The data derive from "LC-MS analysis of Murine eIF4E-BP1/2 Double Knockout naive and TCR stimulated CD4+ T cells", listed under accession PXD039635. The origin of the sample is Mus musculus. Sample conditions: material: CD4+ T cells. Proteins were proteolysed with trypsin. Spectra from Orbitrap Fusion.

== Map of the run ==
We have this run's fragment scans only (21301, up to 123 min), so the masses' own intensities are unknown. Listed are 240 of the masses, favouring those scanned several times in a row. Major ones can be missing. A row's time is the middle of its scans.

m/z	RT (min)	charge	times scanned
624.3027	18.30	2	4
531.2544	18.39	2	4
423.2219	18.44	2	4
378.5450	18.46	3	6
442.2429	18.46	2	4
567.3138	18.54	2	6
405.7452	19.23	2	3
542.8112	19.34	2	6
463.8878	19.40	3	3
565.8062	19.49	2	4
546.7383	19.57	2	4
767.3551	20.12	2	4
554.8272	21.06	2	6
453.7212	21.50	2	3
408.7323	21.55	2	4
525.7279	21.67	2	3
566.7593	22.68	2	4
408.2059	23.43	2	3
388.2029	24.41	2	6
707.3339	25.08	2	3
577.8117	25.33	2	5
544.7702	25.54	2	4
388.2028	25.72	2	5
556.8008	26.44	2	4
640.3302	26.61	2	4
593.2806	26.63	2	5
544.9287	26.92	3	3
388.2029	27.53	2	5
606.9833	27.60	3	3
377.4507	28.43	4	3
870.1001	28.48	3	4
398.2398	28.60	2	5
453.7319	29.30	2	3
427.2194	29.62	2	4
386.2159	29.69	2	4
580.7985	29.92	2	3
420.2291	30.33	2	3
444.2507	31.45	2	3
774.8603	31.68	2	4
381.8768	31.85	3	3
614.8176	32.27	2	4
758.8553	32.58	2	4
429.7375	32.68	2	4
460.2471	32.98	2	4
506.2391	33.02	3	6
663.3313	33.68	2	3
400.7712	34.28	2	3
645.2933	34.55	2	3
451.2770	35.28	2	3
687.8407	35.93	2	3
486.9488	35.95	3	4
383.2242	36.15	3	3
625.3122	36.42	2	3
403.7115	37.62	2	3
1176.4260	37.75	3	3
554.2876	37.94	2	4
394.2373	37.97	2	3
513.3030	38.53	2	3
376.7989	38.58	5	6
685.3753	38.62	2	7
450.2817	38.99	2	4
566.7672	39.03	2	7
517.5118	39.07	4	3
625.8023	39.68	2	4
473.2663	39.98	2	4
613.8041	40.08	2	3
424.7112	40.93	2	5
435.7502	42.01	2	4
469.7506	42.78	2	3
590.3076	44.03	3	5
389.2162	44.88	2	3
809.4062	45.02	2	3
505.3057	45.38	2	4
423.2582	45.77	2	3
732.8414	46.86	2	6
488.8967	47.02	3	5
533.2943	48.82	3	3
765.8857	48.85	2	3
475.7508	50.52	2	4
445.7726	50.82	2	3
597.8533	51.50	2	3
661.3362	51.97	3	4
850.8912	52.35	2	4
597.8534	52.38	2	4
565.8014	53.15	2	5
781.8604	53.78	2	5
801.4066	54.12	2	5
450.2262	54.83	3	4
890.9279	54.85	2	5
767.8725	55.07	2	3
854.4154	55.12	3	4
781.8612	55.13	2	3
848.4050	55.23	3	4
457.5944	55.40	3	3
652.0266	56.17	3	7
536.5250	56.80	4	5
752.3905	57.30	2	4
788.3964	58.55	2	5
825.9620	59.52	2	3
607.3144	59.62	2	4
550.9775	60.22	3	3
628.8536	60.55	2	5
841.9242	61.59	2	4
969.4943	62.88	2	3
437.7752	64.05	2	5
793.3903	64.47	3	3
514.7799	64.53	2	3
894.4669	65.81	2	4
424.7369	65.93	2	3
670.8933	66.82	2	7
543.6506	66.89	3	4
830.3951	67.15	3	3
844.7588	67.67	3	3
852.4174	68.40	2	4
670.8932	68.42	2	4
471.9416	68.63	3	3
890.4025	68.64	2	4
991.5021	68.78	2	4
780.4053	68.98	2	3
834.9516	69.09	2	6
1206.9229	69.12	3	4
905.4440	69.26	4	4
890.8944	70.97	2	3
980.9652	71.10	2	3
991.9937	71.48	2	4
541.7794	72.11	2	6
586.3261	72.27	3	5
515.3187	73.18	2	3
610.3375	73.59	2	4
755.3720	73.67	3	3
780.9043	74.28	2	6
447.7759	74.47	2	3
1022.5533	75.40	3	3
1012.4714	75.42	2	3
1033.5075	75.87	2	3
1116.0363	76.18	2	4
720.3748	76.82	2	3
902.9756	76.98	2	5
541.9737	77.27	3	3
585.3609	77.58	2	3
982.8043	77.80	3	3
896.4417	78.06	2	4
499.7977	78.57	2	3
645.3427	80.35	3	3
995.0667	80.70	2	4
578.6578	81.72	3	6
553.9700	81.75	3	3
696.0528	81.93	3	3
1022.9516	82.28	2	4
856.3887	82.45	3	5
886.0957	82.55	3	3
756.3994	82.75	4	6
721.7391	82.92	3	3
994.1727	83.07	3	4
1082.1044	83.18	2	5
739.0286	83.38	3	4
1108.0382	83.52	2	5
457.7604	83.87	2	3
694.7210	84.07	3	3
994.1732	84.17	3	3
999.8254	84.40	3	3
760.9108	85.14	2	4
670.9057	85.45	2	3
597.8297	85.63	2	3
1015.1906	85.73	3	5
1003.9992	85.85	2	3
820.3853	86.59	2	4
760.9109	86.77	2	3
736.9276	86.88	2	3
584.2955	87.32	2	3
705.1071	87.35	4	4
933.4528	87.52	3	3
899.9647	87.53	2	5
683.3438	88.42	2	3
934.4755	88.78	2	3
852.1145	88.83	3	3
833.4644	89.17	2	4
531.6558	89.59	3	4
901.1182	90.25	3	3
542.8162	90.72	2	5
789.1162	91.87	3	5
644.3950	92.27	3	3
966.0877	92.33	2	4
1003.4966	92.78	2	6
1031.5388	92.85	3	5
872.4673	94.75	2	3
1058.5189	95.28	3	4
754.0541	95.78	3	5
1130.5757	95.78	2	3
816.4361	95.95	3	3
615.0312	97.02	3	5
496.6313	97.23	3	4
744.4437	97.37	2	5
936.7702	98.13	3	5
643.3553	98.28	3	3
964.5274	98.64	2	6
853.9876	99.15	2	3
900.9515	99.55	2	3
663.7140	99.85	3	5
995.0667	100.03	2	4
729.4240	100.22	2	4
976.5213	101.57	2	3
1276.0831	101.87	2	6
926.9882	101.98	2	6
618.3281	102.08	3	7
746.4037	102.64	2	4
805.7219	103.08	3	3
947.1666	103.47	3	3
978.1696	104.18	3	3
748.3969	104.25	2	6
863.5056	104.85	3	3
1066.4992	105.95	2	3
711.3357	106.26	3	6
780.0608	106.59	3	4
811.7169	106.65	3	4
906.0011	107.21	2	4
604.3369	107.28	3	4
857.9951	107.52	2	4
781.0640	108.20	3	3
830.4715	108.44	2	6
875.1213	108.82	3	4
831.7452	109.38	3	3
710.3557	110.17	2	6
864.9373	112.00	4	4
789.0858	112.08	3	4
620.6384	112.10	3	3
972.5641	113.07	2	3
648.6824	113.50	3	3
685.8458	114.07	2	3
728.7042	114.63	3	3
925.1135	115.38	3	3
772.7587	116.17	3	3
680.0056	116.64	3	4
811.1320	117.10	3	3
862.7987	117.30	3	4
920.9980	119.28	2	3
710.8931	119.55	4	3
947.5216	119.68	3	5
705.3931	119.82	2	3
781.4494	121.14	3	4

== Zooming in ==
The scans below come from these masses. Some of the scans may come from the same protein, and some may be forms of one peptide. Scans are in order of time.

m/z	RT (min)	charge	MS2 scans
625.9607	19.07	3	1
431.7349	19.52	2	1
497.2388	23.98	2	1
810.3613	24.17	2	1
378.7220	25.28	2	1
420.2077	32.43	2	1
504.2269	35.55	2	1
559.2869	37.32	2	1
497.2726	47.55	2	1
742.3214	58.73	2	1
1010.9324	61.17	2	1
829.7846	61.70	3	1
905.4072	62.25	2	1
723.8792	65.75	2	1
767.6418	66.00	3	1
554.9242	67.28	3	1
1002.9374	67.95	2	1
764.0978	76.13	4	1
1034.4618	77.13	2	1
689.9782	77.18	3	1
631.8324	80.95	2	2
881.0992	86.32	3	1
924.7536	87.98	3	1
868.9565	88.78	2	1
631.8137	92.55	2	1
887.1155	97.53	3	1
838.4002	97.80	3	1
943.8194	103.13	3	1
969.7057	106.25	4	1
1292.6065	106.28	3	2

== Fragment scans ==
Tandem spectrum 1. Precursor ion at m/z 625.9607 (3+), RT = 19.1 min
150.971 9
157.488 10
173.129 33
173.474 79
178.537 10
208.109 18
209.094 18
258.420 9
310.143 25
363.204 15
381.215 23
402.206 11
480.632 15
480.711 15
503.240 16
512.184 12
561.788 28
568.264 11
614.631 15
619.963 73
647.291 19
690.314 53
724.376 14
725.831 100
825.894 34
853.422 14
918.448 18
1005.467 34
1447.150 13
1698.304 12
Fragment ions:
  402.206 y6^2
  918.448 y7 +D
  1005.467 y8 +S
  503.240 y8^2
  690.314 y12^2
  725.831 y13^2 +A
  825.894 y15^2 +TV
  208.109 b2-18
  209.094 b2-17
  310.143 b3-17
  724.376 b8-18
  853.422 b9-18
  619.963 prec-18^3
Likeliest peptide: QPTVASSAESDEENRQK
P(correct): 90%
From: DNA-binding protein SATB1 (Satb1, Q60611)

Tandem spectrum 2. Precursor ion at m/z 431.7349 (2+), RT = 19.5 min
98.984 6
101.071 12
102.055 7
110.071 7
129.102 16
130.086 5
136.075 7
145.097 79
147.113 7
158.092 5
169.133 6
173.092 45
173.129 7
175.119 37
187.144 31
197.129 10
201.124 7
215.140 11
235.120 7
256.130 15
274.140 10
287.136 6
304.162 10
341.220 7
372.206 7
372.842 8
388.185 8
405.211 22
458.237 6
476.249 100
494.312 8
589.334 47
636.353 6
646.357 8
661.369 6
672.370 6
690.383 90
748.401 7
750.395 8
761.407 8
Fragment ions:
  175.119 y1 +R
  304.162 y2 +E
  405.211 y3 +T
  476.249 y4 +A
  589.334 y5 +L
  690.383 y6 +T
  761.407 y7 +A
  173.092 b2 +TA
  274.140 b3 +T
  158.092 y1-17
  287.136 y2-17
  388.185 y3-17
  458.237 y4-18
  672.370 y6-18
  372.206 y7-18^2
  256.130 b3-18
  145.097 a2
  187.144 internal TL-28
  197.129 internal TL-18
  215.140 internal TL
  102.055 imm. E
Likeliest peptide: TATLATER
P(correct): 99%
From: DNA-binding protein SATB1 (Satb1, Q60611)

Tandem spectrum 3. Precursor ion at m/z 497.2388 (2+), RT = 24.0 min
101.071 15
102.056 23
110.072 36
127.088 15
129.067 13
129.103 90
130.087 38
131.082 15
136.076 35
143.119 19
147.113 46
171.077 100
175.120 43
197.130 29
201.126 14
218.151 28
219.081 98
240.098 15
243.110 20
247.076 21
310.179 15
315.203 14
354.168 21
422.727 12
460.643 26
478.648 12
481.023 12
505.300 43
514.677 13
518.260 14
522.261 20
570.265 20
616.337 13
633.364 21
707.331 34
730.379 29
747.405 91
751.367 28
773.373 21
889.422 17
Fragment ions:
  147.113 y1 +K
  218.151 y2 +A
  505.300 y5 +SSL
  633.364 y6 +Q
  747.405 y7 +N
  247.076 b2 +DM
  129.103 y1-18
  130.087 y1-17
  201.126 y2-17
  616.337 y6-17
  730.379 y7-17
  219.081 a2
  101.071 imm. Q
Likeliest peptide: DMNQSSLAK
P(correct): 99%
From: DNA-binding protein SATB1 (Satb1, Q60611)

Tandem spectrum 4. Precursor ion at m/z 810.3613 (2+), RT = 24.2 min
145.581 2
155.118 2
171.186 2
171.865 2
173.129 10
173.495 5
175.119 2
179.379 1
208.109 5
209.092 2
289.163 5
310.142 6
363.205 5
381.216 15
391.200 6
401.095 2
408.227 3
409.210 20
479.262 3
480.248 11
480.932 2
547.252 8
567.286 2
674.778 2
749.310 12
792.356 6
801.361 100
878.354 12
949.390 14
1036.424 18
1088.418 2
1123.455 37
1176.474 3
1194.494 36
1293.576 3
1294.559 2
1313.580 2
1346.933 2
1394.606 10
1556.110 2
Fragment ions:
  175.119 y1 +R
  289.163 y2 +N
  547.252 y4 +EE
  749.310 y6 +SD
  878.354 y7 +E
  949.390 y8 +A
  1036.424 y9 +S
  1123.455 y10 +S
  1194.494 y11 +A
  1394.606 y13 +TV
  1176.474 y11-18
  208.109 b2-18
  209.092 b2-17
  310.142 b3-17
  408.227 b4-18
  409.210 b4-17
  479.262 b5-18
  480.248 b5-17
  567.286 b6-17
  801.361 prec-18^2
Likeliest peptide: QPTVASSAESDEENR
P(correct): 99%
From: DNA-binding protein SATB1 (Satb1, Q60611)

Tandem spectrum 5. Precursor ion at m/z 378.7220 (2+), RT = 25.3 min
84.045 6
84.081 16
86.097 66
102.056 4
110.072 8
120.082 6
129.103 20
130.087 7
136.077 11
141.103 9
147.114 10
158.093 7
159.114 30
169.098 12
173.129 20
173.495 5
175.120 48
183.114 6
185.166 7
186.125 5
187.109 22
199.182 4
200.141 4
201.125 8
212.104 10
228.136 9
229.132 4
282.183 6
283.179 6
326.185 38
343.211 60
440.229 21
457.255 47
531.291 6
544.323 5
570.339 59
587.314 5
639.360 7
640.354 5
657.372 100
Fragment ions:
  175.120 y1 +R
  343.211 y3 +PA
  457.255 y4 +N
  229.132 y4^2
  570.339 y5 +L
  657.372 y6 +S
  187.109 b2 +VS
  158.093 y1-17
  326.185 y3-17
  440.229 y4-17
  639.360 y6-18
  169.098 b2-18
  282.183 b3-18
  159.114 a2
  173.129 internal SL-28
  183.114 internal SL-18
  200.141 internal LN-28
  201.125 internal SL
  212.104 internal NP
  228.136 internal LN
  86.097 imm. L/I
Likeliest peptide: VSLNPAR
P(correct): 99%
From: Coronin-7 (Coro7, Q9D2V7)

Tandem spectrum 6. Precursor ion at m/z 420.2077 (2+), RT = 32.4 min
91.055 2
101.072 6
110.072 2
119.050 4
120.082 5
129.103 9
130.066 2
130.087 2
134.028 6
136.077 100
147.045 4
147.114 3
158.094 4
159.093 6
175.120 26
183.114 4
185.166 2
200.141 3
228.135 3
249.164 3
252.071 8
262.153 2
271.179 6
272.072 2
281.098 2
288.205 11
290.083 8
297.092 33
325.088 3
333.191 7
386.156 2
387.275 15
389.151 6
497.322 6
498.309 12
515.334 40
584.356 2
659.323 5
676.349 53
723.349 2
Fragment ions:
  175.120 y1 +R
  387.275 y3 +LV
  515.334 y5 +AG
  676.349 y6 +C[Carboxymethyl]
  325.088 b2 +YC[Carboxymethyl]
  158.094 y1-17
  498.309 y5-17
  659.323 y6-17
  297.092 a2
  290.083 internal C[Carboxymethyl]AG
  136.077 imm. Y
Likeliest peptide: YC[Carboxymethyl]AGLVR
P(correct): 95%
From: GTPase Era, mitochondrial (Eral1, Q9CZU4)

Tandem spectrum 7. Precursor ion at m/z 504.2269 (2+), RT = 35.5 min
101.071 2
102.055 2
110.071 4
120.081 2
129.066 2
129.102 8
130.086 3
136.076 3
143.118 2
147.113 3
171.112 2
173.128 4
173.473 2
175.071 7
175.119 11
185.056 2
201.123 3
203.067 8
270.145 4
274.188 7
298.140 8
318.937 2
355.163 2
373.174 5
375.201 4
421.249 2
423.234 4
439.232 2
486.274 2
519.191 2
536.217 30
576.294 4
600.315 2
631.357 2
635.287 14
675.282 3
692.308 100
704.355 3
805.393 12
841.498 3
Fragment ions:
  175.119 y1 +R
  375.201 y3 +AE
  536.217 y4 +C[Carboxymethyl]
  635.287 y5 +V
  692.308 y6 +G
  805.393 y7 +I
  203.067 b2 +DS
  373.174 b4 +IG
  519.191 y4-17
  675.282 y6-17
  185.056 b2-18
  298.140 b3-18
  355.163 b4-18
  175.071 a2
  143.118 internal IG-28
  171.112 internal IG
  173.128 internal SI-28
  201.123 internal SI
  102.055 imm. E
Likeliest peptide: DSIGVC[Carboxymethyl]AER
P(correct): 99%
From: Cytokine receptor-like factor 3 (Crlf3, Q9Z2L7)

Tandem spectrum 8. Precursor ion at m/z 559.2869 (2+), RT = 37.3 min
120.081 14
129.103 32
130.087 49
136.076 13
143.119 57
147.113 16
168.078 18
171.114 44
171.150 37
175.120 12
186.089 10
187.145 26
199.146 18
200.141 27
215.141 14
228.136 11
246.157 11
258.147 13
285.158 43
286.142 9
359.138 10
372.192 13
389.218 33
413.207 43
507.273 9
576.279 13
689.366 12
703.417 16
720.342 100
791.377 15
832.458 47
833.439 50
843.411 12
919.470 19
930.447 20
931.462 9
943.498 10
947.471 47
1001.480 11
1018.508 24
Fragment ions:
  147.113 y1 +K
  389.218 y3 +NQ
  720.342 y6 +C[Carboxymethyl]GI
  947.471 y8 +NL
  1018.508 y9 +A
  171.114 b2 +VA
  285.158 b3 +N
  843.411 b8
  129.103 y1-18
  130.087 y1-17
  258.147 y2-17
  372.192 y3-17
  930.447 y8-17
  1001.480 y9-17
  143.119 a2
  186.089 internal AN
  200.141 internal NL-28
  228.136 internal NL
Likeliest peptide: VANLC[Carboxymethyl]GINQK
P(correct): 99%
From: Protein kinase C theta type (Prkcq, Q02111) (or a close relative)

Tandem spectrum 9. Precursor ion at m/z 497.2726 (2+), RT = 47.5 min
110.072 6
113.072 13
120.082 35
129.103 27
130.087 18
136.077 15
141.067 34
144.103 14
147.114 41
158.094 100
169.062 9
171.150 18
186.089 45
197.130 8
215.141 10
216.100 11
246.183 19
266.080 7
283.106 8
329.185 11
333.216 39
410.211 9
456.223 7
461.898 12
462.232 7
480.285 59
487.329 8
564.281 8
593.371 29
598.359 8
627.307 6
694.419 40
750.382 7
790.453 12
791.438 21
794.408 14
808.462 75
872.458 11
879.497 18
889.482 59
Fragment ions:
  147.114 y1 +K
  246.183 y2 +V
  333.216 y3 +S
  480.285 y4 +F
  593.371 y5 +L
  694.419 y6 +T
  808.462 y7 +N
  879.497 y8 +A
  186.089 b2 +NA
  129.103 y1-18
  130.087 y1-17
  790.453 y7-18
  791.438 y7-17
  169.062 b2-17
  283.106 b3-17
  158.094 a2
  197.130 internal TL-18
  215.141 internal TL
  216.100 internal NT
  329.185 internal NTL
  120.082 imm. F
Likeliest peptide: NANTLFSVK
P(correct): 99%
From: DNA-binding protein SATB1 (Satb1, Q60611)

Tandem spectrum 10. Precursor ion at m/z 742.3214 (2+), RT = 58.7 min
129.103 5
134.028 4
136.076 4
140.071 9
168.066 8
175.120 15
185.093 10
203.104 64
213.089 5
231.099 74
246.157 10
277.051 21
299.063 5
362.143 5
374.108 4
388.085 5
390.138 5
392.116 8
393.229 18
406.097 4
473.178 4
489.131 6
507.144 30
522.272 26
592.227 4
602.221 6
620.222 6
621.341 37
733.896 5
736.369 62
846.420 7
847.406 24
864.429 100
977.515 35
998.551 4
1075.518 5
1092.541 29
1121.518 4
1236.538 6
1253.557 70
Fragment ions:
  175.120 y1 +R
  246.157 y2 +A
  393.229 y3 +F
  522.272 y4 +E
  621.341 y5 +V
  736.369 y6 +D
  864.429 y7 +Q
  977.515 y8 +I
  1092.541 y9 +D
  1253.557 y10 +C[Carboxymethyl]
  231.099 b2 +TE
  392.116 b3 +C[Carboxymethyl]
  507.144 b4 +D
  846.420 y7-18
  847.406 y7-17
  1075.518 y9-17
  1236.538 y10-17
  213.089 b2-18
  374.108 b3-18
  489.131 b4-18
  602.221 b5-18
  203.104 a2
  277.051 internal C[Carboxymethyl]D
  388.085 internal EC[Carboxymethyl]D-18
  390.138 internal C[Carboxymethyl]DI
  406.097 internal EC[Carboxymethyl]D
Likeliest peptide: TEC[Carboxymethyl]DIQDVEFAR
P(correct): 99%
From: Coronin-7 (Coro7, Q9D2V7)

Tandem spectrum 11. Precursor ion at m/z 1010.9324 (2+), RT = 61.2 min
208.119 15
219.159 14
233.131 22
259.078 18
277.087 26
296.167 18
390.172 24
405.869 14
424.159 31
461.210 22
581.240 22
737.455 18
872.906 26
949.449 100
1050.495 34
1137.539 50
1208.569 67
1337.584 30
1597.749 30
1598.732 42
Fragment ions:
  581.240 y5
  949.449 y9
  1050.495 y10 +T
  1137.539 y11 +S
  1208.569 y12 +A
  1597.749 y15 +PYE
  872.906 y16^2 +F
  277.087 b2 +EM[Oxidation]
  424.159 b3 +F
  1598.732 b15
  259.078 b2-18
  390.172 internal PYE
  461.210 internal PYEA
Likeliest peptide: EM[Oxidation]FPYEASTPTGISASC[Carboxymethyl]R
P(correct): 99%
From: Lamina-associated polypeptide 2, isoforms beta/delta/epsilon/gamma (Tmpo, Q61029)

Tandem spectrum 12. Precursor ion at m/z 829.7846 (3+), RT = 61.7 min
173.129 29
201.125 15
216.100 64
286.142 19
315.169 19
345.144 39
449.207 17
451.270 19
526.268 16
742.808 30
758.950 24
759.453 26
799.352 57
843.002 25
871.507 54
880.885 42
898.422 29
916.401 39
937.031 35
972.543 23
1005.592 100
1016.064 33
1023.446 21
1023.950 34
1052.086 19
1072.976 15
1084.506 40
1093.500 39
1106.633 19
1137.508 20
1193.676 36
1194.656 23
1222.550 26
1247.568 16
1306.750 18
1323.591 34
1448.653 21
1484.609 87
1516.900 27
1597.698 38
Fragment ions:
  1005.592 y9
  1106.633 y10 +T
  1193.676 y11 +S
  1306.750 y12 +L
  1516.900 y14 +PL
  758.950 y14^2
  843.002 y16^2 +PA
  871.507 y17^2 +G
  937.031 y18^2 +M
  972.543 y19^2 +A
  1016.064 y20^2 +S
  201.125 b2 +SL
  315.169 b3 +N
  526.268 b6-18
  173.129 a2
  286.142 internal STP
  759.453 y14^2 M+1
Likeliest peptide: SLNAASAMGPAPLLSTPPSRPPQVK
P(correct): 99%
From: DNA-binding protein SATB1 (Satb1, Q60611)

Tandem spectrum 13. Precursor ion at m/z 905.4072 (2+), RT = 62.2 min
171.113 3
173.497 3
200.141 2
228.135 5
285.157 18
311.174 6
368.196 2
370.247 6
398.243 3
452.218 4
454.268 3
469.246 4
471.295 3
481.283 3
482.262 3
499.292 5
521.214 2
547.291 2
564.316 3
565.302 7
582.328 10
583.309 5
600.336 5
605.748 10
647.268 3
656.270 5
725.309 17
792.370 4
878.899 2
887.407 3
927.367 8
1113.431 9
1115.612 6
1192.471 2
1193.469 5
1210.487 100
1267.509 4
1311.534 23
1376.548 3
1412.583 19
Fragment ions:
  521.214 y4
  725.309 y6 +GF
  927.367 y8 +SD
  1113.431 y10 +GE
  1210.487 y11 +P
  605.748 y11^2
  1311.534 y12 +T
  656.270 y12^2
  1412.583 y13 +T
  171.113 b2 +GL
  285.157 b3 +N
  398.243 b4 +L
  499.292 b5 +T
  600.336 b6 +T
  1192.471 y11-18
  1193.469 y11-17
  647.268 y12-18^2
  481.283 b5-18
  482.262 b5-17
  582.328 b6-18
  583.309 b6-17
  370.247 a4
  471.295 a5
  200.141 internal LN-28
  228.135 internal LN
Likeliest peptide: GLNLTTPGESDGFC[Carboxymethyl]ANR
P(correct): 99%
From: Coronin-7 (Coro7, Q9D2V7)

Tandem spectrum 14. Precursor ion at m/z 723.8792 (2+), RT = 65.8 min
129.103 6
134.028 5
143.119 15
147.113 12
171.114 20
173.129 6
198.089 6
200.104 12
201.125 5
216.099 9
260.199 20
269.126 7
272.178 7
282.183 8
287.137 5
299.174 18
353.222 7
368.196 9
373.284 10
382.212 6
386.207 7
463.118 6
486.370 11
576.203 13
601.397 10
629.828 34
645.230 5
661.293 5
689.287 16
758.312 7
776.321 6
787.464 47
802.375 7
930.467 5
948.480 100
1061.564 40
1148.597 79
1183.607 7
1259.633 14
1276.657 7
Fragment ions:
  147.113 y1 +K
  260.199 y2 +I
  373.284 y3 +I
  486.370 y4 +L
  601.397 y5 +D
  787.464 y7 +GE
  948.480 y8 +C[Carboxymethyl]
  1061.564 y9 +L
  1148.597 y10 +S
  1276.657 y11 +Q
  171.114 b2 +VA
  299.174 b3 +Q
  386.207 b4 +S
  129.103 y1-18
  930.467 y8-18
  1259.633 y11-17
  629.828 y11-18^2
  368.196 b4-18
  143.119 a2
  173.129 internal SL-28
  198.089 internal QS-18
  200.104 internal AQ
  201.125 internal SL
  216.099 internal QS
  269.126 internal AQS-18
  287.137 internal AQS
  463.118 internal C[Carboxymethyl]GED
Likeliest peptide: VAQSLC[Carboxymethyl]GEDLIIK
P(correct): 99%
From: TAR DNA-binding protein 43 (Tardbp, Q921F2)

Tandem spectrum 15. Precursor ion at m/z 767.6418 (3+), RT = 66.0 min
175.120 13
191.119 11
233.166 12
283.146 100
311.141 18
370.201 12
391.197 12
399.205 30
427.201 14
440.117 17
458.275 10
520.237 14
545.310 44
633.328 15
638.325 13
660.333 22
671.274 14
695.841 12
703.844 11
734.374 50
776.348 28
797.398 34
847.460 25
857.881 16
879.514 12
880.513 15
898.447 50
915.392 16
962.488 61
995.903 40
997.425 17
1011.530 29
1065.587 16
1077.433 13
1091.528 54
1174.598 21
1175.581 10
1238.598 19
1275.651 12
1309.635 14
Fragment ions:
  175.120 y1 +R
  458.275 y4 +PSV
  545.310 y5 +S
  660.333 y6 +D
  797.398 y7 +H
  399.205 y7^2
  898.447 y8 +T
  1011.530 y9 +L
  1174.598 y10 +Y
  1275.651 y11 +T
  638.325 y11^2
  695.841 y12^2 +D
  776.348 y13^2 +C[Carboxymethyl]
  857.881 y14^2 +Y
  915.392 y15^2 +D
  995.903 y16^2 +C[Carboxymethyl]
  1077.433 y17^2 +Y
  311.141 b2 +FY
  283.146 a2
  440.117 internal YC[Carboxymethyl]D
Likeliest peptide: FYC[Carboxymethyl]DYC[Carboxymethyl]DTYLTHDSPSVR
P(correct): 99%
From: U1 small nuclear ribonucleoprotein C (Snrpc, Q62241)

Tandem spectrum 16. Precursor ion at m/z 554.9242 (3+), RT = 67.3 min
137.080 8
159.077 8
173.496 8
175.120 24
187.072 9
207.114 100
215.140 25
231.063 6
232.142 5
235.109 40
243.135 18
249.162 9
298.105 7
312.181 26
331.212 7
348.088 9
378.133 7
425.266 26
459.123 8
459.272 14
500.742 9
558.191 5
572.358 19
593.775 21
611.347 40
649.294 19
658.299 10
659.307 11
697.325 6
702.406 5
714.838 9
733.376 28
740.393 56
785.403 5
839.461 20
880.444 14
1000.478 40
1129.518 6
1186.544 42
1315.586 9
Fragment ions:
  175.120 y1 +R
  312.181 y2 +H
  425.266 y3 +L
  611.347 y4 +W
  740.393 y5 +E
  839.461 y6 +V
  1000.478 y7 +C[Carboxymethyl]
  500.742 y7^2
  1129.518 y8 +E
  1186.544 y9 +G
  593.775 y9^2
  1315.586 y10 +E
  658.299 y10^2
  714.838 y11^2 +L
  235.109 b2 +AY
  649.294 y10-18^2
  207.114 a2
  159.077 internal EG-28
  187.072 internal EG
  215.140 internal LE-28
  243.135 internal LE
  348.088 internal GEC[Carboxymethyl]
Likeliest peptide: AYLEGEC[Carboxymethyl]VEWLHR
P(correct): 99%
From: H-2 class I histocompatibility antigen, D-B alpha chain (H2-D1, P01899) (or a close relative)

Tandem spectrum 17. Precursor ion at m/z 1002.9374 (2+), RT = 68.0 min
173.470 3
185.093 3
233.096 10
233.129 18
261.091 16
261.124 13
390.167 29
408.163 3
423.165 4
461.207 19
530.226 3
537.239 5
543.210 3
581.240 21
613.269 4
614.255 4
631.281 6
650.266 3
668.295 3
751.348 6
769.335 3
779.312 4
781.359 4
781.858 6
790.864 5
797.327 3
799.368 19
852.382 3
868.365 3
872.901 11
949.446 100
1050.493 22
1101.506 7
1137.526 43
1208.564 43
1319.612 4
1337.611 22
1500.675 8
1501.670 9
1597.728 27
Against scan 11, this peptide measures about 15.99 Da lighter. Recurring here: scan 11's y5, y9, y10, y11, y12, y15 and y16^2. Moved by the same mass: that scan's b2 to 261.091, b3 to 408.163.
Fragment ions:
  423.165 y3 +SC[Carboxymethyl]R
  581.240 y5 +SA
  751.348 y7 +GI
  852.382 y8 +T
  949.446 y9 +P
  1050.493 y10 +T
  1137.526 y11 +S
  1208.564 y12 +A
  1337.611 y13 +E
  1500.675 y14 +Y
  1597.728 y15 +P
  799.368 y15^2
  872.901 y16^2 +F
  261.091 b2 +EM
  408.163 b3 +F
  797.327 b6 +PYE
  868.365 b7 +A
  1319.612 y13-18
  790.864 y15-17^2
  650.266 b5-18
  779.312 b6-18
  233.096 a2
  233.129 internal PY-28
  261.124 internal PY
  390.167 internal PYE
  461.207 internal PYEA
  537.239 internal FPYE
  1501.670 y14 M+1
Likeliest peptide: EMFPYEASTPTGISASC[Carboxymethyl]R
P(correct): 99%
From: Lamina-associated polypeptide 2, isoforms beta/delta/epsilon/gamma (Tmpo, Q61029)

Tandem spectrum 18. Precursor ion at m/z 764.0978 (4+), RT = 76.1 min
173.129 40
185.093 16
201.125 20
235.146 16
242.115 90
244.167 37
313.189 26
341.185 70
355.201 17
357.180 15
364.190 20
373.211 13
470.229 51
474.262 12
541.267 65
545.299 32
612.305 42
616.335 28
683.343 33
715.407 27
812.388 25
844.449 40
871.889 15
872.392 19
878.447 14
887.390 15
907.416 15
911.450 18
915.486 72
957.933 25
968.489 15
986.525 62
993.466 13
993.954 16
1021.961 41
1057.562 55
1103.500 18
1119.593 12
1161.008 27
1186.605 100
Fragment ions:
  887.390 y8
  871.889 y15^2
  907.416 y16^2 +A
  957.933 y17^2 +T
  1021.961 y19^2 +GA
  1103.500 y20^2 +Y
  1161.008 y21^2 +D
  201.125 b2 +SI
  364.190 b3 +Y
  173.129 a2
  872.392 y15^2 M+1
Likeliest peptide: SIYVGNVDYGATAEELEAHFHGC[Carboxymethyl]GSVNR
P(correct): 90%
From: Polyadenylate-binding protein 2 (Pabpn1, Q8CCS6)

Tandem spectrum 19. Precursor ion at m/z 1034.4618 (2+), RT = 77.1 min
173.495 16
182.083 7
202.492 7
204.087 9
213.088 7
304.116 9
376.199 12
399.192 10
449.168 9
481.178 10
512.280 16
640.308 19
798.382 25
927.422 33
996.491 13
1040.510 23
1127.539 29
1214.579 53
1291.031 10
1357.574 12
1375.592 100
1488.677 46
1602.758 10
Fragment ions:
  376.199 y3 +SNR
  640.308 y5 +TY
  798.382 y7 +SA
  927.422 y8 +E
  1040.510 y9 +L
  1127.539 y10 +S
  1214.579 y11 +S
  1375.592 y12 +C[Carboxymethyl]
  1488.677 y13 +L
  1357.574 b12
  449.168 b4-18
  304.116 internal SES
Likeliest peptide: YSESLLC[Carboxymethyl]SSLESATYSNR
P(correct): 99%
From: Mitochondrial import receptor subunit TOM34 (Tomm34, Q9CYG7)

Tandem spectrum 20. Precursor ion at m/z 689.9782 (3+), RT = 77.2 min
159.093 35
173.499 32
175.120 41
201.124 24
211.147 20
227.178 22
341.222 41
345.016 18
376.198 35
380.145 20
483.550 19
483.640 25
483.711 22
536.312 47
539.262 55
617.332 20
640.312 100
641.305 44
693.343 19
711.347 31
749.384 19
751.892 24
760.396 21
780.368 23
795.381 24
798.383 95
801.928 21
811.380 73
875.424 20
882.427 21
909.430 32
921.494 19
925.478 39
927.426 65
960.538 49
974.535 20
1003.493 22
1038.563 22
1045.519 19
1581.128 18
Same neutral mass as scan 19, at another charge and at about the same time. Shared peaks include scan 19's y3, y5, y7 and y8.
Fragment ions:
  175.120 y1 +R
  376.198 y3 +SN
  539.262 y4 +Y
  640.312 y5 +T
  711.347 y6 +A
  798.383 y7 +S
  927.426 y8 +E
  909.430 y16^2
  380.145 b3 +YSE
  693.343 b6 +SLL
  780.368 y7-18
Likeliest peptide: YSESLLC[Carboxymethyl]SSLESATYSNR
P(correct): 99%
From: Mitochondrial import receptor subunit TOM34 (Tomm34, Q9CYG7)

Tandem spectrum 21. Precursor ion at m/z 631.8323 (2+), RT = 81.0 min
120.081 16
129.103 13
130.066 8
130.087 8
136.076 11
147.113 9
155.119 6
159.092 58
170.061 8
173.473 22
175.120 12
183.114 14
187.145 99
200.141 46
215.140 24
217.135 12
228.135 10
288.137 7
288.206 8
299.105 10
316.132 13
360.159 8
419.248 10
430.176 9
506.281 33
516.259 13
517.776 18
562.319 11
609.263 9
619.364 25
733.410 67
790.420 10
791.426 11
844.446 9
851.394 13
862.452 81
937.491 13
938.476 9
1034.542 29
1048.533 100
Fragment ions:
  175.120 y1 +R
  288.206 y2 +I
  419.248 y3 +M
  506.281 y4 +S
  619.364 y5 +L
  733.410 y6 +N
  862.452 y7 +E
  1048.533 y8 +W
  215.140 b2 +TL
  844.446 y7-18
  516.259 y8-17^2
  187.145 a2
  200.141 internal NL-28
  228.135 internal NL
  288.137 internal WE-28
  316.132 internal WE
  430.176 internal WEN
  159.092 imm. W
Likeliest peptide: TLWENLSMIR
P(correct): 99%
From: DNA-binding protein SATB1 (Satb1, Q60611)

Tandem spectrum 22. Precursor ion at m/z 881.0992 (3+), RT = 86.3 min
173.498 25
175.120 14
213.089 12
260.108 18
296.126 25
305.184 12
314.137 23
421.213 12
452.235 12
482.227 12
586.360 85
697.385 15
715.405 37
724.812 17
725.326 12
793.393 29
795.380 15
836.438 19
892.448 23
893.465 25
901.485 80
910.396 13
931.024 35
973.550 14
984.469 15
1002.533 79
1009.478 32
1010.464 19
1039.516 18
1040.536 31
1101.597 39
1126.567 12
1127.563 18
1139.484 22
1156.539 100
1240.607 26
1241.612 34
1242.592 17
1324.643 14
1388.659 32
Fragment ions:
  305.184 y3 +SAK
  586.360 y6 +PAL
  715.405 y7 +E
  901.485 y8 +W
  1002.533 y9 +T
  1101.597 y10 +V
  795.380 b6
  910.396 b7 +D
  1009.478 b8 +V
  1156.539 b9 +F
  213.089 internal PD
  296.126 internal PDT-18
  314.137 internal PDT
Likeliest peptide: KEFFQDDVFPDTAVTWEPALSAK
P(correct): 90%
From: Coronin-7 (Coro7, Q9D2V7)

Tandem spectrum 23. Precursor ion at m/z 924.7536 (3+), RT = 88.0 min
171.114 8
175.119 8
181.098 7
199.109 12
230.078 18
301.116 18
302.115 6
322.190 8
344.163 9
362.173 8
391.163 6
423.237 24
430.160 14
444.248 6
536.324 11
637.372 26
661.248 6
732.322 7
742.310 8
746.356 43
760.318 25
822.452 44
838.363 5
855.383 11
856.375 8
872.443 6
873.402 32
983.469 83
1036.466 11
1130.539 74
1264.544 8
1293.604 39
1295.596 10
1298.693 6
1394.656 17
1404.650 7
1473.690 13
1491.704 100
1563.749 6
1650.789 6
Fragment ions:
  175.119 y1 +R
  322.190 y2 +F
  423.237 y3 +T
  536.324 y4 +L
  637.372 y5 +T
  822.452 y7 +GQ
  983.469 y8 +C[Carboxymethyl]
  1130.539 y9 +F
  1293.604 y10 +Y
  1394.656 y11 +T
  1491.704 y12 +P
  746.356 y12^2
  230.078 b2 +ND
  301.116 b3 +A
  430.160 b4 +E
  661.248 b7 +SSG
  760.318 b8 +V
  873.402 b9 +L
  1036.466 b10 +Y
  1473.690 y12-18
  742.310 b8-18
  855.383 b9-18
  856.375 b9-17
  1264.544 b13-17
  732.322 a8
  171.114 internal PT-28
  181.098 internal PT-18
  199.109 internal PT
  344.163 internal PTY-18
  362.173 internal PTY
  444.248 internal QTLT
Likeliest peptide: NDAESSGVLYSSAPTYFC[Carboxymethyl]GQTLTFR
P(correct): 99%
From: Cytokine receptor-like factor 3 (Crlf3, Q9Z2L7)

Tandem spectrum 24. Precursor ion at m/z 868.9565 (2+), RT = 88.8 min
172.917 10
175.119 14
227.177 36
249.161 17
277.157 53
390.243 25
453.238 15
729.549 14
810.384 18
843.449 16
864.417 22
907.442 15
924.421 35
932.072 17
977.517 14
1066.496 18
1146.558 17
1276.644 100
Fragment ions:
  175.119 y1 +R
  864.417 y7
  1066.496 y9 +TT
  1276.644 y11 +PL
  277.157 b2 +LY
  390.243 b3 +L
  249.161 a2
Likeliest peptide: LYLAPLTTC[Carboxymethyl]GNLPFR
P(correct): 90%
From: tRNA-dihydrouridine(47) synthase [NAD(P)(+)]-like (Dus3l, Q91XI1)

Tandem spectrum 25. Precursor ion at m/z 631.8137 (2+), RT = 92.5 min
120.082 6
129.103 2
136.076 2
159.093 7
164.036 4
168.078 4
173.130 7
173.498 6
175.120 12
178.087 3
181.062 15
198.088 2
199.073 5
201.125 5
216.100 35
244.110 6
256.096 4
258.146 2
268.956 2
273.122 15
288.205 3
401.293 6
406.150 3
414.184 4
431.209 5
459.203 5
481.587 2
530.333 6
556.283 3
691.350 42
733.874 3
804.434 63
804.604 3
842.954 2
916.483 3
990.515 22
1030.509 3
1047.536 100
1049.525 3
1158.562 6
Fragment ions:
  175.120 y1 +R
  288.205 y2 +L
  401.293 y3 +L
  530.333 y4 +E
  691.350 y5 +C[Carboxymethyl]
  804.434 y6 +L
  990.515 y7 +W
  1047.536 y8 +G
  216.100 b2 +SQ
  273.122 b3 +G
  459.203 b4 +W
  1030.509 y8-17
  1158.562 y9-17
  198.088 b2-18
  199.073 b2-17
  256.096 b3-17
  431.209 a4
  244.110 internal GW
  159.093 imm. W
Likeliest peptide: SQGWLC[Carboxymethyl]ELLR
P(correct): 99%
From: DNA-binding protein SATB1 (Satb1, Q60611) (or a close relative)

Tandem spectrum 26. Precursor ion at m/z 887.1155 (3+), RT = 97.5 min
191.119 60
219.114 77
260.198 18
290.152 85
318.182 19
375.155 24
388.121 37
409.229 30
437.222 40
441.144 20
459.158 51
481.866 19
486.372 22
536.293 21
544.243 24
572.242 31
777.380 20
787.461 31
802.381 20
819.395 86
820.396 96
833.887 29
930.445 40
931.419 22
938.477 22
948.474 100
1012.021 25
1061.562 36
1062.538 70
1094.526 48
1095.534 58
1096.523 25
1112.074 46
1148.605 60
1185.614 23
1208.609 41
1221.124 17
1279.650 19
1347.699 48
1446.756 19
Relative to scan 14, the neutral mass is about 1212.58 Da heavier. Shared peaks include scan 14's y2, y4, y7, y8, y9 and y10.
Fragment ions:
  260.198 y2 +IK
  486.372 y4 +LI
  787.461 y7 +GED
  948.474 y8 +C[Carboxymethyl]
  1061.562 y9 +L
  1148.605 y10 +S
  1347.699 y12 +AQ
  1446.756 y13 +V
  938.477 y17^2
  1012.021 y18^2 +F
  1062.538 y19^2 +T
  1112.074 y20^2 +V
  1185.614 y21^2 +F
  1221.124 y22^2 +A
  219.114 b2 +AF
  290.152 b3 +A
  437.222 b4 +F
  536.293 b5 +V
  191.119 a2
  409.229 a4
  318.182 internal AFV
Likeliest peptide: AFAFVTFADDKVAQSLC[Carboxymethyl]GEDLIIK
P(correct): 99%
From: TAR DNA-binding protein 43 (Tardbp, Q921F2)

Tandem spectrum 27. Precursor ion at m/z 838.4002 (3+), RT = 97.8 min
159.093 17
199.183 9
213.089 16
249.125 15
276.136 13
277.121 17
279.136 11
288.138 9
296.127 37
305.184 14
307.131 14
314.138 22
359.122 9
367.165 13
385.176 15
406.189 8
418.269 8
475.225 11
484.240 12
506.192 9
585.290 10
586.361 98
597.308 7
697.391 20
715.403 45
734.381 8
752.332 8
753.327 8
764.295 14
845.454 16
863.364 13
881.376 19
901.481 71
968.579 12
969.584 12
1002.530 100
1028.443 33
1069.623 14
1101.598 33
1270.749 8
Compared with scan 22, the neutral mass is about 128.10 Da lighter. The peaks in common include scan 22's y3, y6, y7, y8, y9 and y10. Moved by the same mass: scan 22's b8 to 881.376 (b7 here), b9 to 1028.443 (b8 here).
Fragment ions:
  305.184 y3 +SAK
  418.269 y4 +L
  586.361 y6 +PA
  715.403 y7 +E
  901.481 y8 +W
  1002.530 y9 +T
  1101.598 y10 +V
  277.121 b2 +EF
  881.376 b7
  1028.443 b8 +F
  697.391 y7-18
  734.381 y14-18^2
  764.295 b6-18
  863.364 b7-18
  249.125 a2
  213.089 internal PD
  276.136 internal FQ
  288.138 internal TW
  296.127 internal PDT-18
  314.138 internal PDT
  359.122 internal QDD
  385.176 internal PDTA
  484.240 internal PDTAV
  506.192 internal FQDD
  585.290 internal PDTAVT
  159.093 imm. W
Likeliest peptide: EFFQDDVFPDTAVTWEPALSAK
P(correct): 90%
From: Coronin-7 (Coro7, Q9D2V7)

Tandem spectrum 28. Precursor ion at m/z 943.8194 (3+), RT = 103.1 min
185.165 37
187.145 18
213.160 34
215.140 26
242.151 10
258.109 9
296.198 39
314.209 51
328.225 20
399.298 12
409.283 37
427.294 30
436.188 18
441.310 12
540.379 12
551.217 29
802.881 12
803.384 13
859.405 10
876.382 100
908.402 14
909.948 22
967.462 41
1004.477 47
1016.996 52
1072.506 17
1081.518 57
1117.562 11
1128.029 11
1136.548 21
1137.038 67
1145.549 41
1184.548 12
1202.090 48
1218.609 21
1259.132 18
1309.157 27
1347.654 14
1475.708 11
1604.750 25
Fragment ions:
  436.188 y3 +C[Carboxymethyl]QK
  551.217 y4 +D
  876.382 y7 +PLD
  1004.477 y8 +K
  1117.562 y9 +I
  1218.609 y10 +T
  1347.654 y11 +E
  1475.708 y12 +Q
  1604.750 y13 +E
  802.881 y13^2
  909.948 y15^2 +TI
  967.462 y16^2 +D
  1016.996 y17^2 +V
  1081.518 y18^2 +E
  1145.549 y19^2 +Q
  1202.090 y20^2 +L
  1309.157 y22^2 +TL
  213.160 b2 +LV
  314.209 b3 +T
  427.294 b4 +L
  540.379 b5 +L
  1072.506 y18-18^2
  1136.548 y19-18^2
  1137.038 y19-17^2
  296.198 b3-18
  409.283 b4-18
  185.165 a2
  399.298 a4
  187.145 internal TL-28
  215.140 internal TL
  242.151 internal LQ
  258.109 internal QE
  328.225 internal TLL
  803.384 y13^2 M+1
Likeliest peptide: LVTLLQEVDTIEQETIKPLDDC[Carboxymethyl]QK
P(correct): 99%
From: Cytokine receptor-like factor 3 (Crlf3, Q9Z2L7)

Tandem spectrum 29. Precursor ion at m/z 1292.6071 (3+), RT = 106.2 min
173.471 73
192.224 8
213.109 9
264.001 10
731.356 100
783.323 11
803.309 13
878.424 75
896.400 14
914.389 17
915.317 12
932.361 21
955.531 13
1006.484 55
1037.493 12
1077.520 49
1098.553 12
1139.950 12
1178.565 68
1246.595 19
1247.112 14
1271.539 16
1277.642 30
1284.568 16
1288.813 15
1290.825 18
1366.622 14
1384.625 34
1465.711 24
Fragment ions:
  731.356 y7
  878.424 y8 +F
  1006.484 y9 +Q
  1077.520 y10 +A
  1178.565 y11 +T
  1277.642 y12 +V
  1465.711 y14 +ST
  1246.595 y24^2
  803.309 b7
  932.361 b8 +E
  1271.539 b11 +PIE
  1384.625 b12 +I
  915.317 b8-17
  1366.622 b12-18
Likeliest peptide: VTEDENDEPIEIPSEDDGTVLLSTVTAQFPGAC[Carboxymethyl]GLR
P(correct): 90%
From: TAR DNA-binding protein 43 (Tardbp, Q921F2)

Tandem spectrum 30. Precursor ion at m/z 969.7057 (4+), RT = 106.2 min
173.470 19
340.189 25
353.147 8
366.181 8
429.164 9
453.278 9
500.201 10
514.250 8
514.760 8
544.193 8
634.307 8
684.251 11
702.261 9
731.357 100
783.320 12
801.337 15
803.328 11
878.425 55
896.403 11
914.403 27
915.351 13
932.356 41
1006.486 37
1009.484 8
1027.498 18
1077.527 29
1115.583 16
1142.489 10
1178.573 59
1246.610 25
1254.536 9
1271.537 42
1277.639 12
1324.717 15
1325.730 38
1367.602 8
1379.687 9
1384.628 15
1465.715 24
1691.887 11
The same neutral mass as scan 29, at another charge and at about the same time. The peaks in common include that scan's y7, y8, y9, y10, y11, y12, y14 and y24^2.
Fragment ions:
  634.307 y6
  731.357 y7 +P
  366.181 y7^2
  878.425 y8 +F
  1006.486 y9 +Q
  1077.527 y10 +A
  1178.573 y11 +T
  1277.639 y12 +V
  1465.715 y14 +ST
  1691.887 y16 +LL
  1246.610 y24^2
  932.356 b8
  1142.489 b10 +PI
  1271.537 b11 +E
  1384.628 b12 +I
  1367.602 b12-17
  340.189 internal EPI
  429.164 internal PSED
  453.278 internal PIEI
  544.193 internal PSEDD
Likeliest peptide: VTEDENDEPIEIPSEDDGTVLLSTVTAQFPGAC[Carboxymethyl]GLR
P(correct): 90%
From: TAR DNA-binding protein 43 (Tardbp, Q921F2)

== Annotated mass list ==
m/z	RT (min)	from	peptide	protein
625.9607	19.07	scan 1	QPTVASSAESDEENRQK	Satb1
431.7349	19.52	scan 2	TATLATER	Satb1
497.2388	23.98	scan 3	DMNQSSLAK	Satb1
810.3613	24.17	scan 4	QPTVASSAESDEENR	Satb1
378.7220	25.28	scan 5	VSLNPAR	Coro7
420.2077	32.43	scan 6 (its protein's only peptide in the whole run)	YC[Carboxymethyl]AGLVR	Eral1 (rests on one peptide)
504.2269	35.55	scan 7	DSIGVC[Carboxymethyl]AER	Crlf3
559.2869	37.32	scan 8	VANLC[Carboxymethyl]GINQK	Prkcq (or a close relative)
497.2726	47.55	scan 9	NANTLFSVK	Satb1
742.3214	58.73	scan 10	TEC[Carboxymethyl]DIQDVEFAR	Coro7
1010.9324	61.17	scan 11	EM[Oxidation]FPYEASTPTGISASC[Carboxymethyl]R	Tmpo
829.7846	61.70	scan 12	SLNAASAMGPAPLLSTPPSRPPQVK	Satb1
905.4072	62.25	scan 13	GLNLTTPGESDGFC[Carboxymethyl]ANR	Coro7
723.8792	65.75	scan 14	VAQSLC[Carboxymethyl]GEDLIIK	Tardbp
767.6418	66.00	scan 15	FYC[Carboxymethyl]DYC[Carboxymethyl]DTYLTHDSPSVR	Snrpc
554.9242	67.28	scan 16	AYLEGEC[Carboxymethyl]VEWLHR	H2-D1 (or a close relative)
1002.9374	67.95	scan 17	EMFPYEASTPTGISASC[Carboxymethyl]R	Tmpo
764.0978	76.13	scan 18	SIYVGNVDYGATAEELEAHFHGC[Carboxymethyl]GSVNR	Pabpn1
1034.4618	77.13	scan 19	YSESLLC[Carboxymethyl]SSLESATYSNR	Tomm34
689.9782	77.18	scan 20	YSESLLC[Carboxymethyl]SSLESATYSNR	Tomm34
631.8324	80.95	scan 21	TLWENLSMIR	Satb1
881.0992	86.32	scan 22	KEFFQDDVFPDTAVTWEPALSAK	Coro7
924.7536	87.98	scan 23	NDAESSGVLYSSAPTYFC[Carboxymethyl]GQTLTFR	Crlf3
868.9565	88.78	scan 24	LYLAPLTTC[Carboxymethyl]GNLPFR	Dus3l
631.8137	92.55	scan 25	SQGWLC[Carboxymethyl]ELLR	Satb1 (or a close relative)
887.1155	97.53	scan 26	AFAFVTFADDKVAQSLC[Carboxymethyl]GEDLIIK	Tardbp
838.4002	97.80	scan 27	EFFQDDVFPDTAVTWEPALSAK	Coro7
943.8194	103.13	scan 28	LVTLLQEVDTIEQETIKPLDDC[Carboxymethyl]QK	Crlf3
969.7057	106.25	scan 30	VTEDENDEPIEIPSEDDGTVLLSTVTAQFPGAC[Carboxymethyl]GLR	Tardbp
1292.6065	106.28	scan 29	VTEDENDEPIEIPSEDDGTVLLSTVTAQFPGAC[Carboxymethyl]GLR	Tardbp

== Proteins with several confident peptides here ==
- Scans 1, 2, 3, 4, 9, 12, 21 and 25: 8 peptides of DNA-binding protein SATB1 (Satb1, Q60611). These scans cover residues 199-207, 451-483, 524-533, 544-553, 629-645 and 737-745 of its 764 residues. 1 of the peptides could also come from a close relative.
- Scans 5, 10, 13, 22 and 27: 5 peptides of Coronin-7 (Coro7, Q9D2V7). These scans cover residues 383-389, 489-505, 785-796 and 817-839 of its 922 residues.
- Scans 7, 23 and 28: 3 peptides of Cytokine receptor-like factor 3 (Crlf3, Q9Z2L7). These scans cover residues 74-97, 296-320 and 331-339 of its 442 residues.
- Scans 14, 26, 29 and 30: 3 peptides of TAR DNA-binding protein 43 (Tardbp, Q921F2). These scans cover residues 7-42 and 228-251 of its 414 residues.